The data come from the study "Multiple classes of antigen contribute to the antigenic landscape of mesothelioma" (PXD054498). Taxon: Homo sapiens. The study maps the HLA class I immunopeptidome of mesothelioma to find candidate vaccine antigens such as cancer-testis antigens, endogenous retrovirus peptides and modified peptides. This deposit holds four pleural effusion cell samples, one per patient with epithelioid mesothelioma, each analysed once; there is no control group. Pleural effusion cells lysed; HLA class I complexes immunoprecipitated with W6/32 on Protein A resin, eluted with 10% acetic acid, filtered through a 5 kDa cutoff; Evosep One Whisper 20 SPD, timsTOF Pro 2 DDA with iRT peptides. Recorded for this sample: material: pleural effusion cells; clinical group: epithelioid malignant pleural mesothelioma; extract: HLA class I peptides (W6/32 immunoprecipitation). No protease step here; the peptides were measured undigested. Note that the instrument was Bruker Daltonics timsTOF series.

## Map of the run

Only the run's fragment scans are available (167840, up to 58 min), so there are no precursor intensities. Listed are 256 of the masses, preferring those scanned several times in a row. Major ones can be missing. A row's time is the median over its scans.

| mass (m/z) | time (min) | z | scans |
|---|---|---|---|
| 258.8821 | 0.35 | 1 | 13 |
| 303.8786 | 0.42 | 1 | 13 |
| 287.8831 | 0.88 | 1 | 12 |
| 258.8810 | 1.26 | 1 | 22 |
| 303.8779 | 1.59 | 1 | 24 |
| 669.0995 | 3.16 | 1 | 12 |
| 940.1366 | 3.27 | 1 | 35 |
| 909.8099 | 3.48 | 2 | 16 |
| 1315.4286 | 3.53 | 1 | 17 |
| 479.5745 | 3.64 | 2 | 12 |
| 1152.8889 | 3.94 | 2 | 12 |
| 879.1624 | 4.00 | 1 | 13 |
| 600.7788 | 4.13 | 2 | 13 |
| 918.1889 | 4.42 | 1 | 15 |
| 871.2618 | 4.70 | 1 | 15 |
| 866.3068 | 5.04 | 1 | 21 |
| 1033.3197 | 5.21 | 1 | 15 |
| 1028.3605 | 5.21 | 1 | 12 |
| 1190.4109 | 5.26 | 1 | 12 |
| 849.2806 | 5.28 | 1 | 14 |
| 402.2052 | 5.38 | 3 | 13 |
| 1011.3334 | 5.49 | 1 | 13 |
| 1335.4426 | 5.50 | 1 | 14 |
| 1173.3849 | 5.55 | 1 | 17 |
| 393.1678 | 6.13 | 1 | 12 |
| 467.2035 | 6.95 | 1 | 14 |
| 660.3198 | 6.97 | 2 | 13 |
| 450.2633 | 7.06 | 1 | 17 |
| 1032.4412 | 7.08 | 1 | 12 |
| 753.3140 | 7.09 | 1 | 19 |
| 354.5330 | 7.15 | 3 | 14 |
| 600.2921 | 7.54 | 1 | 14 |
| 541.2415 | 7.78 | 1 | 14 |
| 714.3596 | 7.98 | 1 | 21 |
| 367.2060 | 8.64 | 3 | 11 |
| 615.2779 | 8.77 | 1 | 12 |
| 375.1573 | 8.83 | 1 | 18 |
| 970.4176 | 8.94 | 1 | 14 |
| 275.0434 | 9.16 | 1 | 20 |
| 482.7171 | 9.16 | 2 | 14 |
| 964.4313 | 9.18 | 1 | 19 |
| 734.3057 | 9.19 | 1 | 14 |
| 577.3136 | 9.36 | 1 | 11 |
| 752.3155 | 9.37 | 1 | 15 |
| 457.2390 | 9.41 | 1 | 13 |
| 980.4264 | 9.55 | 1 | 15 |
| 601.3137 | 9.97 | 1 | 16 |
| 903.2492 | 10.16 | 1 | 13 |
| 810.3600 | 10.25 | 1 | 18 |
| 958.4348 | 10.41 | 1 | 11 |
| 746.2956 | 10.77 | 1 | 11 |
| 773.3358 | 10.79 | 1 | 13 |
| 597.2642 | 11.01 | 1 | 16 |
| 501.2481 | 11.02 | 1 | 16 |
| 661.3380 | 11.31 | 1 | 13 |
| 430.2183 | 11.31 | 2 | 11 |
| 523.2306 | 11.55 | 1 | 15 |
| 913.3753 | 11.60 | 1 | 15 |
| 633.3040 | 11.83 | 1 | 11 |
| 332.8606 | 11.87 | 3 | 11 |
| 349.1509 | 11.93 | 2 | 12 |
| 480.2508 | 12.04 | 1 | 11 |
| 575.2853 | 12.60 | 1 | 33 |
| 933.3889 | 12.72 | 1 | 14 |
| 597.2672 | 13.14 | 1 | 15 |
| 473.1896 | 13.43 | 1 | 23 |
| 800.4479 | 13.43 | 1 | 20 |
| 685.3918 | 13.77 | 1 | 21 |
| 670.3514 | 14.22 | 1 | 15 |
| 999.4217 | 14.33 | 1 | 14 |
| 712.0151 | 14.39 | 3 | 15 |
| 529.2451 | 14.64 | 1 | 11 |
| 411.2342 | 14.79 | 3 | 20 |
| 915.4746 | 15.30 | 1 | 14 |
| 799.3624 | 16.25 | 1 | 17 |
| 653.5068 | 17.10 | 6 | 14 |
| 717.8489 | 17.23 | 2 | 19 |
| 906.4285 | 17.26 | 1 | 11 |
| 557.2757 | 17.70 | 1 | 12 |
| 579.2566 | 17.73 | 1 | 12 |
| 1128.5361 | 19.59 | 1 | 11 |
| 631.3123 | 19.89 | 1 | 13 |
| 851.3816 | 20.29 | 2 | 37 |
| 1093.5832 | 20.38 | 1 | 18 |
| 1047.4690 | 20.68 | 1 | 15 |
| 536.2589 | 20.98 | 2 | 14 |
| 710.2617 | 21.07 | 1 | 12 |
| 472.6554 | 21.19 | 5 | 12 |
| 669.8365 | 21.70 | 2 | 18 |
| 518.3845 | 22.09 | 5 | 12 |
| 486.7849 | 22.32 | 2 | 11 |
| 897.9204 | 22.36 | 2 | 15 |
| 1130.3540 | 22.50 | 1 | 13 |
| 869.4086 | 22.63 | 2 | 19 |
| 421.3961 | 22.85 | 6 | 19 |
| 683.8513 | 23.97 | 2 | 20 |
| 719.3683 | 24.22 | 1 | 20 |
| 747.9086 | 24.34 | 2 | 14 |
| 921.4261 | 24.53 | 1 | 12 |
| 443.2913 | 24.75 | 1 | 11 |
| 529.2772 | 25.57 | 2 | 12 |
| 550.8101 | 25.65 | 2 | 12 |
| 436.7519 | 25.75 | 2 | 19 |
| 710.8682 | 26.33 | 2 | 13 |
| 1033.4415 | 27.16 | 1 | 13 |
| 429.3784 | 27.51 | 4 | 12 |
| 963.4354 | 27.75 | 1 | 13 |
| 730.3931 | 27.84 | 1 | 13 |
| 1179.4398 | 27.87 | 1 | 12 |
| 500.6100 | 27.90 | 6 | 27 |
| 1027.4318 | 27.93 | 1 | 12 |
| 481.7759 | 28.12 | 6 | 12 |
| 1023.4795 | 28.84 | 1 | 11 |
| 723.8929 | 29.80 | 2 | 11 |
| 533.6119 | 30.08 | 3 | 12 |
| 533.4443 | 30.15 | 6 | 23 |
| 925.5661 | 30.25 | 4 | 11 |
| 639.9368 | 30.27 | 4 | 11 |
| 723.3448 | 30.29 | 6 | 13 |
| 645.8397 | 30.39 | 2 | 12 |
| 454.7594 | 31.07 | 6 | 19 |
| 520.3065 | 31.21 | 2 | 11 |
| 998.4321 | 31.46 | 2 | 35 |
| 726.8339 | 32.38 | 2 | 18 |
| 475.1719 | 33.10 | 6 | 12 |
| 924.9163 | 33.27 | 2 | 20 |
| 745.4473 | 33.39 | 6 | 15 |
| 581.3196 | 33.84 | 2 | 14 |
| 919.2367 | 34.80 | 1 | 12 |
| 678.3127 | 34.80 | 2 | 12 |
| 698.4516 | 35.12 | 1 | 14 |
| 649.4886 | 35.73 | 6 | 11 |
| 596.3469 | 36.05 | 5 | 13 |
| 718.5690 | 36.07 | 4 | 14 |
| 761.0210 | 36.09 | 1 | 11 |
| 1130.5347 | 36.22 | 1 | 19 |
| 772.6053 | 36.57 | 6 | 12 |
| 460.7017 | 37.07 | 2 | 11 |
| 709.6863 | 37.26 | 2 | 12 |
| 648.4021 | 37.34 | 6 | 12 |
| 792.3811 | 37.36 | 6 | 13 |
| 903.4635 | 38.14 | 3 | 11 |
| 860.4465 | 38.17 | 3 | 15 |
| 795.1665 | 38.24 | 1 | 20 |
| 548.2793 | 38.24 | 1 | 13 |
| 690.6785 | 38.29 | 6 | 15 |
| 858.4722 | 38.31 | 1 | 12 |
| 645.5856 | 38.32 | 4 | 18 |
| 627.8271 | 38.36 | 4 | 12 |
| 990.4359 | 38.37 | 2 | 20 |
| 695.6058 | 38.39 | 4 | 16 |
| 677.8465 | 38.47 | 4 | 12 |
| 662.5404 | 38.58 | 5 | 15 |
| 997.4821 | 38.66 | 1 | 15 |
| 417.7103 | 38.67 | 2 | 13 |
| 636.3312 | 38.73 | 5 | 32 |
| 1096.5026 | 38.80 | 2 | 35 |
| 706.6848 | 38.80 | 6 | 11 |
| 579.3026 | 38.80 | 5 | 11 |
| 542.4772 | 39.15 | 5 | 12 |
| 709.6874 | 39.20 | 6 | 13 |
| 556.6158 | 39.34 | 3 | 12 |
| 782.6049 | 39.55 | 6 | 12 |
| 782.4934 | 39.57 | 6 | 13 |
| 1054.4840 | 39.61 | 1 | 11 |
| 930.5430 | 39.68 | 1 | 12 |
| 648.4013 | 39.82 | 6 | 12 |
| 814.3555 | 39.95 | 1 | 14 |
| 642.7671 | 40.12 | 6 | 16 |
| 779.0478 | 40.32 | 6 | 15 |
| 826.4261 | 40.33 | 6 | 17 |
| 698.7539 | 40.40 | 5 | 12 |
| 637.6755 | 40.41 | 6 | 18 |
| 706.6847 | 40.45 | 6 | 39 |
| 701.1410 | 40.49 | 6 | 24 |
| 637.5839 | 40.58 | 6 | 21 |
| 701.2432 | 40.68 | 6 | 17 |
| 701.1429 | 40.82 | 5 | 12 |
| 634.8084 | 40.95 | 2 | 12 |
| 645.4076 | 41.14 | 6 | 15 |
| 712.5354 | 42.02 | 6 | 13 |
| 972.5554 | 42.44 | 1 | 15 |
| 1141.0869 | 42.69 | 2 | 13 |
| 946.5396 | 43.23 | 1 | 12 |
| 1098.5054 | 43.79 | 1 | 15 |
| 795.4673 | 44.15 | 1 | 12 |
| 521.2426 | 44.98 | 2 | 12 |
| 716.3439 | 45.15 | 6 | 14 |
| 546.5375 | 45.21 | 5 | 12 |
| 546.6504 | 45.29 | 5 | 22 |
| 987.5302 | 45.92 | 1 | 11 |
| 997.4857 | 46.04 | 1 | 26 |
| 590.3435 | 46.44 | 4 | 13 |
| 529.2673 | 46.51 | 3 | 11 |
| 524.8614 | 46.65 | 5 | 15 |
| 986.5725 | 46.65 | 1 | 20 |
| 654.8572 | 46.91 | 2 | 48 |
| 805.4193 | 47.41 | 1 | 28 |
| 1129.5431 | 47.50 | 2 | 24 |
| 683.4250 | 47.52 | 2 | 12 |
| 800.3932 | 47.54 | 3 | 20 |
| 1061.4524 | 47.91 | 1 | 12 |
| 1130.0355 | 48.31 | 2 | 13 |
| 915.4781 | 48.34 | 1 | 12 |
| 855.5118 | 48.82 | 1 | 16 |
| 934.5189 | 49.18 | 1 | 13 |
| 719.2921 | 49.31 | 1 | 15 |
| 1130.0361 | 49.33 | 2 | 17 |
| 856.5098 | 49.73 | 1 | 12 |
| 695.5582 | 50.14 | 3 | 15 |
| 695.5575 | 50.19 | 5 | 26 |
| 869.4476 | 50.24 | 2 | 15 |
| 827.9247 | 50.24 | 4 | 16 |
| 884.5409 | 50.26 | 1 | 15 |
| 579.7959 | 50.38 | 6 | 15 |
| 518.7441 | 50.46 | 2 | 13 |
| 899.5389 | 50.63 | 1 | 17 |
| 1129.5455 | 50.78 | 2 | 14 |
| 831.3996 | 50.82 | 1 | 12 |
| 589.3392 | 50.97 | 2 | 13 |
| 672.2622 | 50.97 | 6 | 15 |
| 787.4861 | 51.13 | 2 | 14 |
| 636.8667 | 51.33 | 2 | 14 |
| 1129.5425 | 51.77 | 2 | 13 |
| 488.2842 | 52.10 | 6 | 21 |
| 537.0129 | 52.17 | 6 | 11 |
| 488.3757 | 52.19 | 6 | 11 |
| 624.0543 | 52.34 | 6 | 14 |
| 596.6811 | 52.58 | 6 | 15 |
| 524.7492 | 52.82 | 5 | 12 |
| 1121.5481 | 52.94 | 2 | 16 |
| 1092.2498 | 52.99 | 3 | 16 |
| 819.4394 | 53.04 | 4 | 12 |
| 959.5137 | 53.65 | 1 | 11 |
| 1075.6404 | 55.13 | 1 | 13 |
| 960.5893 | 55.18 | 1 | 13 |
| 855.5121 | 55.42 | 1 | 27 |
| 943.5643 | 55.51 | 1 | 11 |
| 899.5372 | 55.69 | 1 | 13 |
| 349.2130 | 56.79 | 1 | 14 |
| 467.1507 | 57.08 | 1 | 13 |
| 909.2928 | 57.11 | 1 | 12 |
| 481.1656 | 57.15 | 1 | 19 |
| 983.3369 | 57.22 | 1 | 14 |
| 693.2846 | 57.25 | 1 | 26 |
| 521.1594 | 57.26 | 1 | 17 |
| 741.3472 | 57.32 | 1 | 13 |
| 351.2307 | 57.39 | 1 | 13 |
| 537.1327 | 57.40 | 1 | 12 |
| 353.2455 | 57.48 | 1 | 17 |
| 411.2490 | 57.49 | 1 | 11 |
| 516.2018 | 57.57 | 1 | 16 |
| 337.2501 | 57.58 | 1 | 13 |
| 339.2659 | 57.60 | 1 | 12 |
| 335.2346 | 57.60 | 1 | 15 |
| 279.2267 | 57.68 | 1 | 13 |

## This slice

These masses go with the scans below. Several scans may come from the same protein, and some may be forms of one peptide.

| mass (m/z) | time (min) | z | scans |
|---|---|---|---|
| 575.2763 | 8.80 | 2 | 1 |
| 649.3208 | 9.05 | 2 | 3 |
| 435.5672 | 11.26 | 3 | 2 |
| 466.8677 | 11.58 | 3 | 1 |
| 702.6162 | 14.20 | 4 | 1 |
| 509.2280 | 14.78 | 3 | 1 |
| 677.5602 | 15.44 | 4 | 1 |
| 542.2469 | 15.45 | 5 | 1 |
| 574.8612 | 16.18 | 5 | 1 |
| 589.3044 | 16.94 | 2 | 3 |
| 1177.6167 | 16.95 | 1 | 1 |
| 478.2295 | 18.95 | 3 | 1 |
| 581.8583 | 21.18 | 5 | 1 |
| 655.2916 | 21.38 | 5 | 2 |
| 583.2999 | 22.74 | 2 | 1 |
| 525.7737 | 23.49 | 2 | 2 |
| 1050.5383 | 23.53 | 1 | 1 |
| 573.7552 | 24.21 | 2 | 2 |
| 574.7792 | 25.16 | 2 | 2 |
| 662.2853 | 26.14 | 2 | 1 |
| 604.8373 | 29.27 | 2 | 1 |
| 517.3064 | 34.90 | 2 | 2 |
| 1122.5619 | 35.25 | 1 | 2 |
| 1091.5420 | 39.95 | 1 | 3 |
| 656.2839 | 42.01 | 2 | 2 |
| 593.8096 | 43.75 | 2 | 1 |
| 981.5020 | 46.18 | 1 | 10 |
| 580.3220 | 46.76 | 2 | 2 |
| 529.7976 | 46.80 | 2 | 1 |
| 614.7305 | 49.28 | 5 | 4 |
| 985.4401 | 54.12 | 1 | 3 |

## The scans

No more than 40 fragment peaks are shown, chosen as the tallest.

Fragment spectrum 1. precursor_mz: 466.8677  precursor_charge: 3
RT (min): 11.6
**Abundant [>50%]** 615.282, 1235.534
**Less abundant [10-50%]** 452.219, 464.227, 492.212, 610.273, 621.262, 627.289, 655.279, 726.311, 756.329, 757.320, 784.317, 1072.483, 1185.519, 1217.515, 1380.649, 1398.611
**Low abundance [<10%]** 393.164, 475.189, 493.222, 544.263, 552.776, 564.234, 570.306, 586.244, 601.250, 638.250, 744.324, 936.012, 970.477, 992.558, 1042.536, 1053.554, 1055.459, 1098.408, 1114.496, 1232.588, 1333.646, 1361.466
Annotated peaks:
| m/z | ion |
|---|---|
| 452.22 | y3+ +NRY |
| 615.28 | y4+ +Y |
| 744.32 | y5+ +E |
| 1235.53 | y9+ |
| 492.21 | b4+ |
| 655.28 | b5+ +Y |
| 784.32 | b6+ +E |
| 1217.52 | b9+ +YNR |
| 726.31 | y5-H2O+ |
| 475.19 | b4-NH3+ |
| 638.25 | b5-NH3+ |
| 464.23 | a4+ |
| 627.29 | a5+ |
| 756.33 | a6+ |
| 564.23 | RDYE internal |
| 493.22 | b4+ isotope |
| 757.32 | a6+ isotope |
Candidates: {"YGRDYEYNRY": "high, 99%"}
From: Heterogeneous nuclear ribonucleoprotein U-like protein 2 (HNRNPUL2, Q1KMD3)

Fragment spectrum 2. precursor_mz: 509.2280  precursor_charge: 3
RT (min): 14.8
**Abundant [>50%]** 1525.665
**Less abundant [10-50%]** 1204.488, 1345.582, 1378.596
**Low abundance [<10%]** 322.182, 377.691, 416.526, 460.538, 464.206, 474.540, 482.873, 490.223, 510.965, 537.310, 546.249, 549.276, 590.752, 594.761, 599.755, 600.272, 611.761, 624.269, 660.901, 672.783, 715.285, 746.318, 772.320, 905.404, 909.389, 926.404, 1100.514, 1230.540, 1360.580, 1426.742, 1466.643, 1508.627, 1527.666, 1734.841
Annotated peaks:
| m/z | ion |
|---|---|
| 322.18 | y2+ +RF |
| 600.27 | y4+ +YD |
| 715.29 | y5+ +D |
| 772.32 | y6+ +G |
| 546.25 | y8++ +YR |
| 624.27 | y9++ +R |
| 416.53 | y9+++ |
| 377.69 | b5++ |
| 926.40 | b7+ +GD |
| 1204.49 | b9+ +YD |
| 1360.58 | b10+ +R |
| 1230.54 | y9-NH3+ |
| 1345.58 | y10-NH3+ |
| 672.78 | y10-H2O++ |
| 909.39 | b7-NH3+ |
| 1525.67 | prec+ |
Candidates: {"YDRYRGDYDRF": "high, 98%"}
From: Heterogeneous nuclear ribonucleoprotein U-like protein 2 (HNRNPUL2, Q1KMD3)

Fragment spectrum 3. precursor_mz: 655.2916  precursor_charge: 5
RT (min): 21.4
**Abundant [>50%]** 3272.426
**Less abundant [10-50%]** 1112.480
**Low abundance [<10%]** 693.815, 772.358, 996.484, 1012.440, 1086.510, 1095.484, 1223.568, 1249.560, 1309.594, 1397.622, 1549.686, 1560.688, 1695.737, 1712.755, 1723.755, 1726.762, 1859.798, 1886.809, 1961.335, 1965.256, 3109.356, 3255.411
Annotated peaks:
| m/z | ion |
|---|---|
| 772.36 | y5+ |
| 1249.56 | y9+ |
| 693.82 | y10++ +H |
| 1549.69 | y11+ +Y |
| 1712.76 | y12+ +Y |
| 3109.36 | y22+ |
| 1397.62 | b10+ |
| 1560.69 | b11+ +Y |
| 1723.76 | b12+ +Y |
| 1886.81 | b13+ +Y |
| 1012.44 | b14++ +H |
| 1095.48 | y8-NH3+ |
| 1695.74 | y12-NH3+ |
| 3272.43 | prec+ |
Candidates: {"YRQYNRDWQSYYYHHPQDRDRYY": "fairly high, 90%"}
From: Heterogeneous nuclear ribonucleoprotein U-like protein 2 (HNRNPUL2, Q1KMD3)

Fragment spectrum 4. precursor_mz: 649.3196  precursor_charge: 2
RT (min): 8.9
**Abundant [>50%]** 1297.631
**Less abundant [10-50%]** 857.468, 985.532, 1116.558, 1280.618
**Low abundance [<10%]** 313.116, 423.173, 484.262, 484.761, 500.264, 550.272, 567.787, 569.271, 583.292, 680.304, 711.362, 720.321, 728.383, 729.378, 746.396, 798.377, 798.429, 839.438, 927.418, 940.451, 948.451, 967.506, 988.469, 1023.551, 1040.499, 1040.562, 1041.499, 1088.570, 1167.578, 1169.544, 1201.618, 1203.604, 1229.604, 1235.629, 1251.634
Annotated peaks:
| m/z | ion |
|---|---|
| 313.12 | y2+ +MY |
| 569.27 | y4+ +KQ |
| 798.38 | y6+ +TQ |
| 927.42 | y7+ +E |
| 1040.50 | y8+ +I |
| 1169.54 | y9+ +E |
| 500.26 | b4+ |
| 729.38 | b6+ +TQ |
| 857.47 | b7+ +K |
| 985.53 | b8+ +Q |
| 1116.56 | b9+ +M |
| 423.17 | y3-H2O+ |
| 680.30 | y5-NH3+ |
| 711.36 | b6-H2O+ |
| 967.51 | b8-H2O+ |
| 484.26 | b8-H2O++ |
| 550.27 | b9-NH3++ |
| 1088.57 | a9+ |
| 1297.63 | prec+ |
Candidates: {"KEIETQKQMY": "high, 99%"}
From: Rho GTPase-activating protein 25 (ARHGAP25, P42331)

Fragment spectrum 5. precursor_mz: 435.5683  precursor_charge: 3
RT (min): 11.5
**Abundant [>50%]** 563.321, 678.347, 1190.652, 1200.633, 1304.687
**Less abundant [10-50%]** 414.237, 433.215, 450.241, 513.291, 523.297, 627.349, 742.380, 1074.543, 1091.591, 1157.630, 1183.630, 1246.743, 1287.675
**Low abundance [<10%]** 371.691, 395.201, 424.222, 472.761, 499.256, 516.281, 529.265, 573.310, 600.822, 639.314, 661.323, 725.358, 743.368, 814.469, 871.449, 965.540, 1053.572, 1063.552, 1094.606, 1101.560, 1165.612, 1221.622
Annotated peaks:
| m/z | ion |
|---|---|
| 450.24 | y3+ +QRF |
| 563.32 | y4+ +I |
| 678.35 | y5+ +D |
| 1091.59 | y8+ +REK |
| 1190.65 | y9+ +V |
| 499.26 | b4+ |
| 627.35 | b5+ +K |
| 742.38 | b6+ +D |
| 371.69 | b6++ |
| 433.22 | y3-NH3+ |
| 661.32 | y5-NH3+ |
| 1074.54 | y8-NH3+ |
| 725.36 | b6-NH3+ |
| 1304.69 | prec+ |
| 414.24 | REK internal |
| 529.27 | REKD internal |
Candidates: {"NVREKDIQRF": "high, 99%"}
From: Serine/arginine-rich splicing factor 6 (SRSF6, Q13247)

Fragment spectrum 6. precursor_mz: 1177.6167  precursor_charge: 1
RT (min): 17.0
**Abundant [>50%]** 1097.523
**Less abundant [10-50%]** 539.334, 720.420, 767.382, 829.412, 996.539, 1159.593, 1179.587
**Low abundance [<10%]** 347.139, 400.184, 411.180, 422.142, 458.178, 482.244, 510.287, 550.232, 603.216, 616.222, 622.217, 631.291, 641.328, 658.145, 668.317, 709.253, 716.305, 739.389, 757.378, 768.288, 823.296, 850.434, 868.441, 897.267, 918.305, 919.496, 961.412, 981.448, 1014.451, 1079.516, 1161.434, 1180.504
Annotated peaks:
| m/z | ion |
|---|---|
| 510.29 | y4+ |
| 720.42 | y6+ +PI |
| 919.50 | y8+ +AQ |
| 458.18 | b4+ |
| 668.32 | b6+ +PI |
| 767.38 | b7+ +V |
| 868.44 | b8+ +T |
| 996.54 | b9+ +K |
| 850.43 | b8-H2O+ |
| 739.39 | a7+ |
| 1159.59 | prec-H2O+ |
Candidates: {"EEAQPIVTKY": "fairly high, 90%"}
From: Heterogeneous nuclear ribonucleoprotein U-like protein 2 (HNRNPUL2, Q1KMD3)

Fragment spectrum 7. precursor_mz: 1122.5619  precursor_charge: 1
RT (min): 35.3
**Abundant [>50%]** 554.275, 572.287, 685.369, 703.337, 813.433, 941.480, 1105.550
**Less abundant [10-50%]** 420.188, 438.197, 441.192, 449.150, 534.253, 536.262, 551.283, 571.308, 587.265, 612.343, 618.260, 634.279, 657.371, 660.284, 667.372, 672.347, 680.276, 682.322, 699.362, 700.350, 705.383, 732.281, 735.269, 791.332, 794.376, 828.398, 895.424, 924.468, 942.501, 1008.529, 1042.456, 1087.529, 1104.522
Annotated peaks:
| m/z | ion |
|---|---|
| 438.20 | y3+ +QQY |
| 551.28 | y4+ +L |
| 572.29 | b5+ |
| 685.37 | b6+ +L |
| 813.43 | b7+ +Q |
| 941.48 | b8+ +Q |
| 420.19 | y3-H2O+ |
| 534.25 | y4-NH3+ |
| 554.28 | b5-H2O+ |
| 667.37 | b6-H2O+ |
| 924.47 | b8-NH3+ |
| 657.37 | a6+ |
| 1104.52 | prec-H2O+ |
| 1105.55 | prec-NH3+ |
Candidates: {"EIISELQQY": "high, 99%"}
From: Helicase ARIP4 (RAD54L2, Q9Y4B4)

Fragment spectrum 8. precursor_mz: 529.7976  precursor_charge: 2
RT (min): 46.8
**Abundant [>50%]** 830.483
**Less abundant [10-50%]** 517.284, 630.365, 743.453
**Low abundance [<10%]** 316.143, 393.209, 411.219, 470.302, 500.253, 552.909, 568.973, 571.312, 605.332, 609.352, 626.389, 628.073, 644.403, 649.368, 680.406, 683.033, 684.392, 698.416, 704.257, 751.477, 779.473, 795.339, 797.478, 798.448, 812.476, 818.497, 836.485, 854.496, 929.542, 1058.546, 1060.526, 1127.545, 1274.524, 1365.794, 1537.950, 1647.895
Annotated peaks:
| m/z | ion |
|---|---|
| 517.28 | y4+ |
| 630.37 | y5+ +L |
| 743.45 | y6+ +L |
| 830.48 | y7+ +S |
| 929.54 | y8+ +V |
| 316.14 | b3+ +EVS |
| 698.42 | b6+ +LLR |
| 797.48 | b7+ +V |
| 854.50 | b8+ +G |
| 500.25 | y4-NH3+ |
| 812.48 | y7-H2O+ |
| 411.22 | b4-H2O+ |
| 680.41 | b6-H2O+ |
| 779.47 | b7-H2O+ |
| 836.49 | b8-H2O+ |
| 470.30 | SLLR internal |
Candidates: {"EVSLLRVGW": "high, 99%"}
From: Heterogeneous nuclear ribonucleoprotein U-like protein 2 (HNRNPUL2, Q1KMD3)

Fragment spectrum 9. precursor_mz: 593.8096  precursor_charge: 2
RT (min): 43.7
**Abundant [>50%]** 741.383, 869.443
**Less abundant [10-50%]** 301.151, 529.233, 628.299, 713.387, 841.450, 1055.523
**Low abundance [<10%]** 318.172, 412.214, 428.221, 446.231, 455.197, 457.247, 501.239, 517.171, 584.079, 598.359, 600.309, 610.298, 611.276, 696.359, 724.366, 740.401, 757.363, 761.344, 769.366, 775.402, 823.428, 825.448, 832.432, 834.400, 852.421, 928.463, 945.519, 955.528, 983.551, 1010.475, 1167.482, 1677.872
Annotated peaks:
| m/z | ion |
|---|---|
| 318.17 | y2+ +WL |
| 446.23 | y3+ +Q |
| 529.23 | b4+ |
| 628.30 | b5+ +V |
| 741.38 | b6+ +I |
| 869.44 | b7+ +Q |
| 1055.52 | b8+ +W |
| 428.22 | y3-H2O+ |
| 610.30 | b5-H2O+ |
| 611.28 | b5-NH3+ |
| 724.37 | b6-NH3+ |
| 852.42 | b7-NH3+ |
| 501.24 | a4+ |
| 600.31 | a5+ |
| 713.39 | a6+ |
| 841.45 | a7+ |
Candidates: {"QRDEVIQWL": "high, 99%"}
From: Cyclin-I (CCNI, Q14094)

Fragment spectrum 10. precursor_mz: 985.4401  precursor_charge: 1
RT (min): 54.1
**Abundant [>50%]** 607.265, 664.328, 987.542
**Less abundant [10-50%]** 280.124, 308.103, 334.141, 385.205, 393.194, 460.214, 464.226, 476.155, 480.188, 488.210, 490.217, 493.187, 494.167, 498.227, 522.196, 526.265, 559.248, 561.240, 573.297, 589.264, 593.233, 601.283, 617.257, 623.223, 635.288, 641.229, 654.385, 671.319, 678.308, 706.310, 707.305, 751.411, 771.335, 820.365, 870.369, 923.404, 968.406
Annotated peaks:
| m/z | ion |
|---|---|
| 280.12 | y2+ +NF |
| 498.23 | y4+ +FA |
| 771.34 | y7+ +IGC |
| 385.21 | b4+ |
| 488.21 | b5+ +C |
| 635.29 | b6+ +F |
| 706.31 | b7+ +A |
| 820.37 | b8+ +N |
| 641.23 | y6-NH3+ |
| 617.26 | b6-H2O+ |
| 460.21 | a5+ |
| 678.31 | a7+ |
| 968.41 | prec-NH3+ |
| 308.10 | GCF internal |
Candidates: {"DVIGCFANF": "high, 99%"}
From: Heterogeneous nuclear ribonucleoprotein U-like protein 2 (HNRNPUL2, Q1KMD3)

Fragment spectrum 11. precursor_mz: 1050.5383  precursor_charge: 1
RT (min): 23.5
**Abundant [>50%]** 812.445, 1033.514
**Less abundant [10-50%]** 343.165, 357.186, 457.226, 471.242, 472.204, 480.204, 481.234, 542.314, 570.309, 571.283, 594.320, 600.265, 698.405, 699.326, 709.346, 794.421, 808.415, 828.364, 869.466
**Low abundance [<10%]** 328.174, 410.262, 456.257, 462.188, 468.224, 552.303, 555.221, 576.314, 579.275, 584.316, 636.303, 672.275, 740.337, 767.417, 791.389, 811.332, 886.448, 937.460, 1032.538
Annotated peaks:
| m/z | ion |
|---|---|
| 481.23 | y4+ |
| 594.32 | y5+ +L |
| 709.35 | y6+ +D |
| 808.42 | y7+ +V |
| 937.46 | y8+ +E |
| 457.23 | b4+ |
| 570.31 | b5+ +L |
| 698.41 | b6+ +K |
| 812.45 | b7+ +N |
| 869.47 | b8+ +G |
| 791.39 | y7-NH3+ |
| 552.30 | b5-H2O+ |
| 542.31 | a5+ |
| 1033.51 | prec-NH3+ |
Candidates: {"LEVDLKNGY": "high, 99%"}
From: Serine/arginine-rich splicing factor 6 (SRSF6, Q13247) (or a close relative)

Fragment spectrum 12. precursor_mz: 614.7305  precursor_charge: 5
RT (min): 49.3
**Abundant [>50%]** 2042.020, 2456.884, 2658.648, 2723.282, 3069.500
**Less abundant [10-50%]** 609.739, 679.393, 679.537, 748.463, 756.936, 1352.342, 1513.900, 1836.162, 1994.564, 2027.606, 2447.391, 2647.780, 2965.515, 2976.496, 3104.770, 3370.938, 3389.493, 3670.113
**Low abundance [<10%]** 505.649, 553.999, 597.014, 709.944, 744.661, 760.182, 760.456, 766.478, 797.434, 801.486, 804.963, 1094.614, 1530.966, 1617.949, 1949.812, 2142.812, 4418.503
Annotated peaks: -
Candidates: no reliable match

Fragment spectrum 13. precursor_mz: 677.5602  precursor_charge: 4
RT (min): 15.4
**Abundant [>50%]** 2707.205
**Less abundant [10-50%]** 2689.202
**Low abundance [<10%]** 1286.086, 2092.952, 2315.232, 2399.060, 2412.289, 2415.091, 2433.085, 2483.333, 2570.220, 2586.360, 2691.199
Annotated peaks:
| m/z | ion |
|---|---|
| 2092.95 | y15+ |
| 2433.09 | y18+ +PQD |
| 2570.22 | y19+ +H |
| 2415.09 | y18-H2O+ |
| 2707.21 | prec+ |
Candidates: {"HHPQDRDRYYRNYYGYQGYR": "low, 60%", "something else": "low, 40%"}
From: Heterogeneous nuclear ribonucleoprotein U-like protein 2 (HNRNPUL2, Q1KMD3), if the peptide is right

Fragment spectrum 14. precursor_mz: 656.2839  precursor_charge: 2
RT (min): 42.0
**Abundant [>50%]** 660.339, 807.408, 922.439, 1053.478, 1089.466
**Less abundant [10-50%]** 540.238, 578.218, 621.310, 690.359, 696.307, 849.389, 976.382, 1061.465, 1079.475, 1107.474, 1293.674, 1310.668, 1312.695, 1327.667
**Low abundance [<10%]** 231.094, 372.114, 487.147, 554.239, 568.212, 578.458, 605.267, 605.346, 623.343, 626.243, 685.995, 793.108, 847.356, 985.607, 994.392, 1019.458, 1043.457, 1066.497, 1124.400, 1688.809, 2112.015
Annotated peaks:
| m/z | ion |
|---|---|
| 660.34 | y5+ |
| 807.41 | y6+ +F |
| 922.44 | y7+ +D |
| 1053.48 | y8+ +M |
| 994.39 | b8+ |
| 1107.47 | b9+ +I |
| 554.24 | b9++ |
| 487.15 | b4-H2O+ |
| 976.38 | b8-H2O+ |
| 1089.47 | b9-H2O+ |
| 231.09 | a2+ |
| 1079.48 | a9+ |
Candidates: {"EEMDFERGIW": "high, 99%"}
From: Ankyrin repeat domain-containing protein 39 (ANKRD39, Q53RE8)

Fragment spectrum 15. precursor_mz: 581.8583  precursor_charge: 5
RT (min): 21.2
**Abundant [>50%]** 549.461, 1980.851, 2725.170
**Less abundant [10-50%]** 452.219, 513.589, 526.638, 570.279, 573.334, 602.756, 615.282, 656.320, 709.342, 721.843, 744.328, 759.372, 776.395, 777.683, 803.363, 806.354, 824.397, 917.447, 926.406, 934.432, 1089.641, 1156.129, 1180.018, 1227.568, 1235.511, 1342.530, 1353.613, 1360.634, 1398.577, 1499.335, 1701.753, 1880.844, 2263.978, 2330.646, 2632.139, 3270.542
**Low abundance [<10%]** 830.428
Compared with scan 1, the neutral mass is about 1506.67 Da heavier. Recurring here: that scan's y3+, y4+, y5+ and y9+.
Annotated peaks:
| m/z | ion |
|---|---|
| 452.22 | y3+ +NRY |
| 615.28 | y4+ +Y |
| 744.33 | y5+ +E |
| 1235.51 | y9+ |
| 1398.58 | y10+ +Y |
| 1701.75 | y12+ +RF |
| 824.40 | y18+++ |
| 926.41 | b7+ |
| 602.76 | b9++ +YD |
| 1360.63 | b10+ +R |
| 1227.57 | b18++ |
| 2725.17 | y20-NH3+ |
| 1980.85 | b15-H2O+ |
| 1353.61 | b20-H2O++ |
Candidates: {"YDRYRGDYDRFYGRDYEYNRY": "fairly high, 90%"}
From: Heterogeneous nuclear ribonucleoprotein U-like protein 2 (HNRNPUL2, Q1KMD3)

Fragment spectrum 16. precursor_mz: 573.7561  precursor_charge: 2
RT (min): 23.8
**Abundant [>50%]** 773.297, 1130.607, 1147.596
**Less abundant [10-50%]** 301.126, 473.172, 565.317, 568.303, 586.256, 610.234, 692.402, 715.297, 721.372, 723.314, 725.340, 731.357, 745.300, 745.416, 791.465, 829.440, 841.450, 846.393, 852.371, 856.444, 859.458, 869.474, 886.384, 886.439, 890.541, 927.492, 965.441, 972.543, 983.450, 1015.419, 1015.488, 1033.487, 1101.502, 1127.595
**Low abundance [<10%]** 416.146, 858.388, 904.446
Annotated peaks:
| m/z | ion |
|---|---|
| 568.30 | y5+ |
| 731.36 | y6+ +Y |
| 846.39 | y7+ +D |
| 983.45 | y8+ +H |
| 301.13 | b2+ +YH |
| 416.15 | b3+ +D |
| 773.30 | b6+ +YGH |
| 886.38 | b7+ +L |
| 1015.42 | b8+ +E |
| 965.44 | y8-H2O+ |
| 745.30 | a6+ |
| 858.39 | a7+ |
| 473.17 | HDYG internal |
Candidates: {"YHDYGHLEL": "high, 99%"}
From: Beta-glucuronidase (GUSB, P08236)

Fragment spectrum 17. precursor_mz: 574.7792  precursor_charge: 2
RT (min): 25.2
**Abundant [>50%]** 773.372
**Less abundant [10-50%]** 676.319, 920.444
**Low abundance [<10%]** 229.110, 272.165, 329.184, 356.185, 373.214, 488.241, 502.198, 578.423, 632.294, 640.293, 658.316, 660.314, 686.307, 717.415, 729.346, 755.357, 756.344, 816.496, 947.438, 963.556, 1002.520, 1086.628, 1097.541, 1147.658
Annotated peaks: -
Candidates: unassigned

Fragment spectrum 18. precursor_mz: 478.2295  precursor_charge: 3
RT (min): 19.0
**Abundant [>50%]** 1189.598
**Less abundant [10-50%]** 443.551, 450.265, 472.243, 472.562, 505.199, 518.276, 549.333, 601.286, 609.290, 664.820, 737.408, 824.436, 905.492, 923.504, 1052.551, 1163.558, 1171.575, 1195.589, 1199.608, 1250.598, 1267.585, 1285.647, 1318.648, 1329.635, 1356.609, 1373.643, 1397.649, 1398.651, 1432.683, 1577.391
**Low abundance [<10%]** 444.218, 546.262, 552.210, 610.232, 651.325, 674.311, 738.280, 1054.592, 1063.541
Annotated peaks:
| m/z | ion |
|---|---|
| 737.41 | y5+ |
| 824.44 | y6+ +S |
| 923.50 | y7+ +V |
| 1052.55 | y8+ +E |
| 1189.60 | y9+ +H |
| 1318.65 | y10+ +E |
| 1267.59 | b10+ |
| 905.49 | y7-H2O+ |
| 518.28 | y8-NH3++ |
| 1171.58 | y9-H2O+ |
| 651.33 | y10-NH3++ |
| 1250.60 | b10-NH3+ |
| 472.24 | prec-H2O+++ |
| 472.56 | prec-NH3+++ |
| 1432.68 | prec+ |
Candidates: {"NEHEVSKRWTF": "high, 99%"}
From: Pre-mRNA-processing factor 39 (PRPF39, Q86UA1)

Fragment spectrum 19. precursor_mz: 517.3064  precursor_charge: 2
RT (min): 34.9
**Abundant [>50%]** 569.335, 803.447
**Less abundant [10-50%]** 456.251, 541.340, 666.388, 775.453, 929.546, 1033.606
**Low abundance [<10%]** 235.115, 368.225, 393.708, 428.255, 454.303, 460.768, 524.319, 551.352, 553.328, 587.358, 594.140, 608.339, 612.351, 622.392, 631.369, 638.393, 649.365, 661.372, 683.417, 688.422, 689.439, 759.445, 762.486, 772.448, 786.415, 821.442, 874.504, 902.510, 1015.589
Annotated peaks:
| m/z | ion |
|---|---|
| 368.23 | y3+ +HVL |
| 762.49 | y7+ |
| 456.25 | b4+ |
| 569.34 | b5+ +L |
| 666.39 | b6+ +P |
| 803.45 | b7+ +H |
| 902.51 | b8+ +V |
| 649.37 | b6-NH3+ |
| 786.42 | b7-NH3+ |
| 393.71 | b7-NH3++ |
| 428.26 | a4+ |
| 541.34 | a5+ |
| 638.39 | a6+ |
| 775.45 | a7+ |
| 1033.61 | prec+ |
| 235.12 | PH internal |
| 454.30 | RALL internal |
Candidates: {"DRALLPHVL": "high, 99%"}
From: Heterogeneous nuclear ribonucleoprotein U-like protein 2 (HNRNPUL2, Q1KMD3)

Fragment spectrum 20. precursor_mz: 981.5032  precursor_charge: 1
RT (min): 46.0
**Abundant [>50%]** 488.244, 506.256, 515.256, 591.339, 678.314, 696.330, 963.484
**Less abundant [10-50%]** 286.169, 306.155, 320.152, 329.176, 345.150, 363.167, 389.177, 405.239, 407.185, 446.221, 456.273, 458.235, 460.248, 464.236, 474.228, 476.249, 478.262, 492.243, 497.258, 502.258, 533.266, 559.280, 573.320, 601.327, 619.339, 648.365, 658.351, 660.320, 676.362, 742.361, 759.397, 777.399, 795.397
Annotated peaks:
| m/z | ion |
|---|---|
| 363.17 | y3+ +GTW |
| 476.25 | y4+ +I |
| 533.27 | y5+ +G |
| 696.33 | y6+ +Y |
| 795.40 | y7+ +V |
| 286.17 | b3+ +SVV |
| 506.26 | b5+ +YG |
| 619.34 | b6+ +I |
| 676.36 | b7+ +G |
| 777.40 | b8+ +T |
| 345.15 | y3-H2O+ |
| 458.24 | y4-H2O+ |
| 515.26 | y5-H2O+ |
| 678.31 | y6-H2O+ |
| 488.24 | b5-H2O+ |
| 601.33 | b6-H2O+ |
| 658.35 | b7-H2O+ |
| 759.40 | b8-H2O+ |
| 478.26 | a5+ |
| 591.34 | a6+ |
| 648.37 | a7+ |
| 963.48 | prec-H2O+ |
| 320.15 | VYG internal |
| 329.18 | GIGT internal |
Candidates: {"SVVYGIGTW": "high, 99%"}
From: Small integral membrane protein 26 (SMIM26, A0A096LP01)

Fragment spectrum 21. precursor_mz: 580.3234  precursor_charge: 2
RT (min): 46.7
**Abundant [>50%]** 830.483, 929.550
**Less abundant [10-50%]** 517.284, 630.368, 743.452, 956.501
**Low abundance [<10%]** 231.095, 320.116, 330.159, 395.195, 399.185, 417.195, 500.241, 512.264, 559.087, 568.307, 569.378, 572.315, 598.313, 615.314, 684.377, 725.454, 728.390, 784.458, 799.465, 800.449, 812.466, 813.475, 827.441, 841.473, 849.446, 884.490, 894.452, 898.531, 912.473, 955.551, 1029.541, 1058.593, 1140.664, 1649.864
Against scan 8, the neutral mass is about 101.05 Da heavier. Shared peaks include that scan's y4+, y5+, y6+, y7+ and y8+. Shifted by that mass: scan 8's b3+ to 417.20 (b4+ here), b6+ to 799.47 (b7+ here), b7+ to 898.53 (b8+ here), b8+ to 955.55 (b9+ here).
Annotated peaks:
| m/z | ion |
|---|---|
| 517.28 | y4+ |
| 630.37 | y5+ +L |
| 743.45 | y6+ +L |
| 830.48 | y7+ +S |
| 929.55 | y8+ +V |
| 1058.59 | y9+ +E |
| 231.10 | b2+ +TE |
| 417.20 | b4+ +VS |
| 799.47 | b7+ +LLR |
| 898.53 | b8+ +V |
| 955.55 | b9+ +G |
| 812.47 | y7-H2O+ |
| 399.19 | b4-H2O+ |
| 512.26 | b5-H2O+ |
Candidates: {"TEVSLLRVGW": "high, 99%"}
From: Heterogeneous nuclear ribonucleoprotein U-like protein 2 (HNRNPUL2, Q1KMD3)

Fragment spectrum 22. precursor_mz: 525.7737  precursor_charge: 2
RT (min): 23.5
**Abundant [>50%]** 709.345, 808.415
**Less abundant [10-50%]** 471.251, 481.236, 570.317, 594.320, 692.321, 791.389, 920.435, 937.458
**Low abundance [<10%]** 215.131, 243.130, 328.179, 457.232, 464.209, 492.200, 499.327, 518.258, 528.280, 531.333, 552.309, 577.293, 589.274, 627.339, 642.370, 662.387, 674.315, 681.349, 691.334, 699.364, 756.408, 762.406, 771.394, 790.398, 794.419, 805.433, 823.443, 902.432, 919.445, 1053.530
The same neutral mass as scan 11, in a different charge state and at about the same time. Shared peaks include scan 11's b4+, b5+, y4+, y5+, y6+, y7+ and y8+.
Annotated peaks:
| m/z | ion |
|---|---|
| 481.24 | y4+ |
| 594.32 | y5+ +L |
| 709.35 | y6+ +D |
| 808.42 | y7+ +V |
| 937.46 | y8+ +E |
| 243.13 | b2+ +LE |
| 457.23 | b4+ +VD |
| 570.32 | b5+ +L |
| 464.21 | y4-NH3+ |
| 577.29 | y5-NH3+ |
| 691.33 | y6-H2O+ |
| 692.32 | y6-NH3+ |
| 790.40 | y7-H2O+ |
| 791.39 | y7-NH3+ |
| 919.45 | y8-H2O+ |
| 920.44 | y8-NH3+ |
| 328.18 | VDL internal |
| 471.25 | DLKN internal |
Candidates: {"LEVDLKNGY": "high, 99%"}
From: Serine/arginine-rich splicing factor 6 (SRSF6, Q13247) (or a close relative)

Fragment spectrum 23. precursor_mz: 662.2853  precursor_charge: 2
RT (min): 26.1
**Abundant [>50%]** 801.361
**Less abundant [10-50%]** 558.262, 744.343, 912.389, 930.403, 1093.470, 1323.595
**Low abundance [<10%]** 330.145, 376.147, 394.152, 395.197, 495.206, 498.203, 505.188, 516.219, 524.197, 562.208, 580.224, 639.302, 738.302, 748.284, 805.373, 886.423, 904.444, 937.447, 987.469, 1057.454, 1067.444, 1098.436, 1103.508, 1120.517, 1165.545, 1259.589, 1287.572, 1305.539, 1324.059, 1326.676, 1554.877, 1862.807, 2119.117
Annotated peaks:
| m/z | ion |
|---|---|
| 395.20 | y3+ +RGY |
| 558.26 | y4+ +Y |
| 744.34 | y5+ +W |
| 801.36 | y6+ +G |
| 930.40 | y7+ +E |
| 1093.47 | y8+ +Y |
| 394.15 | b3+ +ETY |
| 580.22 | b5+ +EG |
| 912.39 | y7-H2O+ |
| 376.15 | b3-H2O+ |
| 505.19 | b4-H2O+ |
| 562.21 | b5-H2O+ |
| 748.28 | b6-H2O+ |
| 1067.44 | b8-H2O+ |
Candidates: {"ETYEGWYRGY": "high, 99%"}
From: Dedicator of cytokinesis protein 1 (DOCK1, Q14185)

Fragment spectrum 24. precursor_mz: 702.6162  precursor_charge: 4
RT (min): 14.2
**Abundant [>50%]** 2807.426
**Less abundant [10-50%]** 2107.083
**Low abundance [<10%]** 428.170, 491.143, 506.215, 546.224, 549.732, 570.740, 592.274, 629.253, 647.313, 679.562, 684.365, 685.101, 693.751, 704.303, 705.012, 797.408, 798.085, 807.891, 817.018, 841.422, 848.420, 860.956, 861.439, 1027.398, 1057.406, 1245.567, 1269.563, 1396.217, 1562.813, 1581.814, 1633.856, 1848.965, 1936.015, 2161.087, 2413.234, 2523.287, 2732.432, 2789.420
Annotated peaks: -
Candidates: none found

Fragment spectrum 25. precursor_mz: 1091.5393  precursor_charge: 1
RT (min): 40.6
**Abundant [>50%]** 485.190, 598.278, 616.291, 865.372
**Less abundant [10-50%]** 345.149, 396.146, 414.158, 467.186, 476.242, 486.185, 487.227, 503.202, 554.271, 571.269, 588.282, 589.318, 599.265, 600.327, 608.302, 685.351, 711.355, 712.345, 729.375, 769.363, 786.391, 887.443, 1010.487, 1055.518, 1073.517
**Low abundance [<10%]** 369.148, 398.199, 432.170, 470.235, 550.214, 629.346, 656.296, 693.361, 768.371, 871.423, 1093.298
Annotated peaks:
| m/z | ion |
|---|---|
| 476.24 | y4+ |
| 589.32 | y5+ +I |
| 432.17 | b4+ |
| 503.20 | b5+ +A |
| 616.29 | b6+ +I |
| 729.38 | b7+ +I |
| 786.39 | b8+ +G |
| 887.44 | b9+ +T |
| 345.15 | y3-H2O+ |
| 485.19 | b5-H2O+ |
| 486.19 | b5-NH3+ |
| 598.28 | b6-H2O+ |
| 599.27 | b6-NH3+ |
| 711.36 | b7-H2O+ |
| 712.35 | b7-NH3+ |
| 768.37 | b8-H2O+ |
| 769.36 | b8-NH3+ |
| 1073.52 | prec-H2O+ |
Candidates: {"ESNTAIIGTW": "fairly high, 95%"}
From: Centromere protein L (CENPL, Q8N0S6)

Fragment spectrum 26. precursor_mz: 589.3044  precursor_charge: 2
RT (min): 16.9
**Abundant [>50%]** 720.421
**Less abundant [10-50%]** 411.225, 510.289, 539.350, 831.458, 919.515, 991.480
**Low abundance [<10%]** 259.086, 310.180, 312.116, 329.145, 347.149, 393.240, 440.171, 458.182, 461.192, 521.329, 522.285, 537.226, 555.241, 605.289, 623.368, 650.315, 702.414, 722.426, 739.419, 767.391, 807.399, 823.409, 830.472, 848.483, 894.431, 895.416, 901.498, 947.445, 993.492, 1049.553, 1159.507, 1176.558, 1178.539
The same neutral mass as scan 6, in a different charge state and at about the same time. The peaks in common include scan 6's b4+, b7+, y4+, y6+ and y8+.
Annotated peaks:
| m/z | ion |
|---|---|
| 310.18 | y2+ +KY |
| 411.23 | y3+ +T |
| 510.29 | y4+ +V |
| 623.37 | y5+ +I |
| 720.42 | y6+ +P |
| 848.48 | y7+ +Q |
| 919.52 | y8+ +A |
| 259.09 | b2+ +EE |
| 458.18 | b4+ +AQ |
| 555.24 | b5+ +P |
| 767.39 | b7+ +IV |
| 702.41 | y6-H2O+ |
| 830.47 | y7-H2O+ |
| 831.46 | y7-NH3+ |
| 901.50 | y8-H2O+ |
| 312.12 | b3-H2O+ |
| 440.17 | b4-H2O+ |
| 537.23 | b5-H2O+ |
| 650.32 | b6-H2O+ |
| 329.15 | EAQ internal |
| 539.35 | PIVTK internal |
Candidates: {"EEAQPIVTKY": "high, 99%"}
From: Heterogeneous nuclear ribonucleoprotein U-like protein 2 (HNRNPUL2, Q1KMD3)

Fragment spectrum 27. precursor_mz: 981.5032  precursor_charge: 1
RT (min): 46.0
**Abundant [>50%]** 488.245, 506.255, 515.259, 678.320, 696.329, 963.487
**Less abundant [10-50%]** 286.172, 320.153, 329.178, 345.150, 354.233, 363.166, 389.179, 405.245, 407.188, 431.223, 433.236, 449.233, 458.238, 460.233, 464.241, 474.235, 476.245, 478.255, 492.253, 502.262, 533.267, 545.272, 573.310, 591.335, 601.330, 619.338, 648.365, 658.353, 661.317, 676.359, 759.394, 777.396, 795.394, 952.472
The same precursor as scan 20 and at about the same time. The peaks in common include that scan's b6+, b7+, b8+, y3+, y4+, y5+, y6+ and y7+.
Annotated peaks:
| m/z | ion |
|---|---|
| 363.17 | y3+ +GTW |
| 476.25 | y4+ +I |
| 533.27 | y5+ +G |
| 696.33 | y6+ +Y |
| 795.39 | y7+ +V |
| 286.17 | b3+ +SVV |
| 449.23 | b4+ +Y |
| 506.26 | b5+ +G |
| 619.34 | b6+ +I |
| 676.36 | b7+ +G |
| 777.40 | b8+ +T |
| 345.15 | y3-H2O+ |
| 458.24 | y4-H2O+ |
| 515.26 | y5-H2O+ |
| 678.32 | y6-H2O+ |
| 431.22 | b4-H2O+ |
| 488.25 | b5-H2O+ |
| 601.33 | b6-H2O+ |
| 658.35 | b7-H2O+ |
| 759.39 | b8-H2O+ |
| 478.26 | a5+ |
| 591.34 | a6+ |
| 648.37 | a7+ |
| 963.49 | prec-H2O+ |
| 320.15 | VYG internal |
| 329.18 | GIGT internal |
| 433.24 | VYGI internal |
Candidates: {"SVVYGIGTW": "high, 99%"}
From: Small integral membrane protein 26 (SMIM26, A0A096LP01)

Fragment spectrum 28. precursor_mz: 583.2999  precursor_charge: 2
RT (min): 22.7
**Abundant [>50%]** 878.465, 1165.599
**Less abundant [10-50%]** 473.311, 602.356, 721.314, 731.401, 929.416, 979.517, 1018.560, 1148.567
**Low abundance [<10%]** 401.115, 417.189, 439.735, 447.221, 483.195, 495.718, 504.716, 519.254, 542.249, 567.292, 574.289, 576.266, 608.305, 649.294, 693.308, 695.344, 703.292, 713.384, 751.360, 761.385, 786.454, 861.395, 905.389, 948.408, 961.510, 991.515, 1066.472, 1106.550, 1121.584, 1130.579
Annotated peaks:
| m/z | ion |
|---|---|
| 473.31 | y4+ |
| 602.36 | y5+ +E |
| 731.40 | y6+ +E |
| 878.47 | y7+ +F |
| 439.74 | y7++ |
| 979.52 | y8+ +T |
| 713.38 | y6-H2O+ |
| 961.51 | y8-H2O+ |
| 417.19 | b3-H2O+ |
| 574.29 | prec-H2O++ |
| 1165.60 | prec+ |
Candidates: {"WTFEEGIKR": "high, 99%"}
From: Pre-mRNA-processing factor 39 (PRPF39, Q86UA1)

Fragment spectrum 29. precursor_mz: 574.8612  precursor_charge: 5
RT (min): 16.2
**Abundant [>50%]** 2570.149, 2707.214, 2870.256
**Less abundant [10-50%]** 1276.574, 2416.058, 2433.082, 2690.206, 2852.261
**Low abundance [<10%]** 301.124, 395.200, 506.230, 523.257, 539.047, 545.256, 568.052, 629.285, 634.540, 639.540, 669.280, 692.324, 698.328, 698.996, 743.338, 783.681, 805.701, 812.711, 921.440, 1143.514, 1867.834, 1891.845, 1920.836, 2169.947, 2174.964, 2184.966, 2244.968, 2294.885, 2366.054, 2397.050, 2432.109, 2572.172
Annotated peaks:
| m/z | ion |
|---|---|
| 395.20 | y3+ +GYR |
| 523.26 | y4+ +Q |
| 743.34 | y6+ +GY |
| 698.33 | y15+++ |
| 2433.08 | y18+ +PQD |
| 2570.15 | y19+ +H |
| 2707.21 | y20+ +H |
| 301.12 | b2+ +YH |
| 2184.97 | b16+ |
| 506.23 | y4-NH3+ |
| 669.28 | y5-NH3+ |
| 2416.06 | y18-NH3+ |
| 1276.57 | y19-H2O++ |
| 2690.21 | y20-NH3+ |
| 2870.26 | prec+ |
Candidates: {"YHHPQDRDRYYRNYYGYQGYR": "fairly high, 90%"}
From: Heterogeneous nuclear ribonucleoprotein U-like protein 2 (HNRNPUL2, Q1KMD3)

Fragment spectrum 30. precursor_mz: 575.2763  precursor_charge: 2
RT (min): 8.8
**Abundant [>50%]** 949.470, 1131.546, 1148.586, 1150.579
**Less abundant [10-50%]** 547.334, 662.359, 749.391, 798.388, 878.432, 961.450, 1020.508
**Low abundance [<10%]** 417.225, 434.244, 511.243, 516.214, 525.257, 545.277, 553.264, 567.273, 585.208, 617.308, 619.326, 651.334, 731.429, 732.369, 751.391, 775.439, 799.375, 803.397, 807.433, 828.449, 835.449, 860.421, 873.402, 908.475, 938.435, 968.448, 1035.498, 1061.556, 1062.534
Annotated peaks:
| m/z | ion |
|---|---|
| 547.33 | y4+ |
| 662.36 | y5+ +D |
| 749.39 | y6+ +S |
| 878.43 | y7+ +E |
| 949.47 | y8+ +A |
| 1020.51 | y9+ +A |
| 417.23 | y3-NH3+ |
| 732.37 | y6-NH3+ |
| 860.42 | y7-H2O+ |
| 585.21 | b6-H2O+ |
Candidates: {"EAAESDIMKR": "high, 99%"}
From: Sodium/potassium-transporting ATPase subunit alpha-2 (ATP1A2, P50993) (or a close relative)

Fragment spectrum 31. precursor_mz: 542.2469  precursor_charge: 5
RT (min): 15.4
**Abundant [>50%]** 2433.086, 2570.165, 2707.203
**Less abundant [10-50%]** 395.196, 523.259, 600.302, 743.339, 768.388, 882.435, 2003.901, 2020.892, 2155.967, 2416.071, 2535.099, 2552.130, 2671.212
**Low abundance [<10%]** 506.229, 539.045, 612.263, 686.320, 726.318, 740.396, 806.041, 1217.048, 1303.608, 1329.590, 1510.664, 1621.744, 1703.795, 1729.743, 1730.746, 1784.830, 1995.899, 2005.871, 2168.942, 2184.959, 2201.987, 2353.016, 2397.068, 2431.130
Against scan 29, the neutral mass is about 163.07 Da lighter. Shared peaks include scan 29's y3+, y4+, y6+, y18+ and y19+.
Annotated peaks:
| m/z | ion |
|---|---|
| 395.20 | y3+ +GYR |
| 523.26 | y4+ +Q |
| 686.32 | y5+ +Y |
| 743.34 | y6+ +G |
| 2433.09 | y18+ |
| 1217.05 | y18++ |
| 2570.17 | y19+ +H |
| 2184.96 | b16+ |
| 506.23 | y4-NH3+ |
| 726.32 | y6-NH3+ |
| 2416.07 | y18-NH3+ |
| 2552.13 | y19-H2O+ |
| 2003.90 | b15-H2O+ |
| 2353.02 | b18-NH3+ |
| 2707.20 | prec+ |
| 612.26 | PQDRD internal |
Candidates: {"HHPQDRDRYYRNYYGYQGYR": "fairly high, 90%"}
From: Heterogeneous nuclear ribonucleoprotein U-like protein 2 (HNRNPUL2, Q1KMD3)

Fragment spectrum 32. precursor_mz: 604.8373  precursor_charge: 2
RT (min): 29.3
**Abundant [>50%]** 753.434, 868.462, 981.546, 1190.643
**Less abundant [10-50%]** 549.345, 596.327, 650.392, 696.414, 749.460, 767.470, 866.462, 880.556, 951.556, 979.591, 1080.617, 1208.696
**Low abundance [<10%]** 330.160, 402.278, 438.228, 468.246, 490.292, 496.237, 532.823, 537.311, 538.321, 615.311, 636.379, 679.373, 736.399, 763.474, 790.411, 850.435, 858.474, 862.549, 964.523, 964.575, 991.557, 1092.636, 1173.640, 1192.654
Annotated peaks:
| m/z | ion |
|---|---|
| 402.28 | y3+ +VKR |
| 549.35 | y4+ +F |
| 696.41 | y5+ +F |
| 753.43 | y6+ +G |
| 868.46 | y7+ +D |
| 981.55 | y8+ +I |
| 1080.62 | y9+ +V |
| 964.52 | y8-NH3+ |
| 438.23 | b4-H2O+ |
| 496.24 | b5-NH3+ |
| 596.33 | prec-NH3++ |
Candidates: {"QVIDGFFVKR": "high, 99%"}
From: Structure-specific endonuclease subunit MUS81 (MUS81, Q96NY9)
Apparently also in the isolation window: TEVLKTHGLLV [z=2] - b3+ 330.16, y7+ 767.47, b8+ 866.46, y8+ 880.56, b10+ 1092.64

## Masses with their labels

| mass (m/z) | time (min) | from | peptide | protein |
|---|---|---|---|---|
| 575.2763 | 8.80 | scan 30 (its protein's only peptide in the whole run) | EAAESDIMKR | ATP1A2 (or a close relative) (rests on one peptide) |
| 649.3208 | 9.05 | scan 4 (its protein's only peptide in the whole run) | KEIETQKQMY | ARHGAP25 (rests on one peptide) |
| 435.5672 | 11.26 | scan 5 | NVREKDIQRF | SRSF6 |
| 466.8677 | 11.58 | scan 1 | YGRDYEYNRY | HNRNPUL2 |
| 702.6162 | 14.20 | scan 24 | no label | - |
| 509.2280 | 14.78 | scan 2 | YDRYRGDYDRF | HNRNPUL2 |
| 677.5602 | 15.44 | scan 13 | HHPQDRDRYYRNYYGYQGYR (uncertain) | HNRNPUL2, if the peptide is right |
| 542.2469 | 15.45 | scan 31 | HHPQDRDRYYRNYYGYQGYR | HNRNPUL2 |
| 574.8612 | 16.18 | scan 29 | YHHPQDRDRYYRNYYGYQGYR | HNRNPUL2 |
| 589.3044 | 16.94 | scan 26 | EEAQPIVTKY | HNRNPUL2 |
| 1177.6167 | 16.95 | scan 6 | EEAQPIVTKY | HNRNPUL2 |
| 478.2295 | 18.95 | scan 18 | NEHEVSKRWTF | PRPF39 |
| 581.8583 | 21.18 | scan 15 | YDRYRGDYDRFYGRDYEYNRY | HNRNPUL2 |
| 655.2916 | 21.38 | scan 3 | YRQYNRDWQSYYYHHPQDRDRYY | HNRNPUL2 |
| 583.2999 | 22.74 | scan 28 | WTFEEGIKR | PRPF39 |
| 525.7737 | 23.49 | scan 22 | LEVDLKNGY | SRSF6 (or a close relative) |
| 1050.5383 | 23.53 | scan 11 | LEVDLKNGY | SRSF6 (or a close relative) |
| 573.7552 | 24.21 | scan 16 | YHDYGHLEL | GUSB |
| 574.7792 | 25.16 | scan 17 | no label | - |
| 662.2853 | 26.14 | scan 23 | ETYEGWYRGY | DOCK1 |
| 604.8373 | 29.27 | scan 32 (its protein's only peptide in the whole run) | QVIDGFFVKR | MUS81 (rests on one peptide) |
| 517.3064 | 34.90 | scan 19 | DRALLPHVL | HNRNPUL2 |
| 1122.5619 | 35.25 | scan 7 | EIISELQQY | RAD54L2 |
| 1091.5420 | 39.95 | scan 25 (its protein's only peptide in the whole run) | ESNTAIIGTW | CENPL (rests on one peptide) |
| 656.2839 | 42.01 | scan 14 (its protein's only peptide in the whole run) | EEMDFERGIW | ANKRD39 (rests on one peptide) |
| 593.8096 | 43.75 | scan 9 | QRDEVIQWL | CCNI |
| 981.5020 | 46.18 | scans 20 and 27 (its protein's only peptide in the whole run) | SVVYGIGTW | SMIM26 (rests on one peptide) |
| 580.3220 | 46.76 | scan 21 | TEVSLLRVGW | HNRNPUL2 |
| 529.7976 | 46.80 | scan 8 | EVSLLRVGW | HNRNPUL2 |
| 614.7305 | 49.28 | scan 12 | no label | - |
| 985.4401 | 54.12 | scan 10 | DVIGCFANF | HNRNPUL2 |

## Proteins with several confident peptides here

- Scans 1, 2, 3, 6, 8, 10, 15, 19, 21, 26, 29 and 31: 11 peptides of Heterogeneous nuclear ribonucleoprotein U-like protein 2 (HNRNPUL2, Q1KMD3). These scans cover residues 309-318, 359-367, 396-404, 616-625, 691-711 and 715-747 of its 747 residues. Scan 13 may belong here too.
- Scans 5, 11 and 22: 2 peptides of Serine/arginine-rich splicing factor 6 (SRSF6, Q13247). These scans cover residues 12-21 and 29-37 of its 344 residues. 1 of the peptides could also come from a close relative.
- Scans 18 and 28: 2 peptides of Pre-mRNA-processing factor 39 (PRPF39, Q86UA1). These scans cover residues 324-340 of its 669 residues.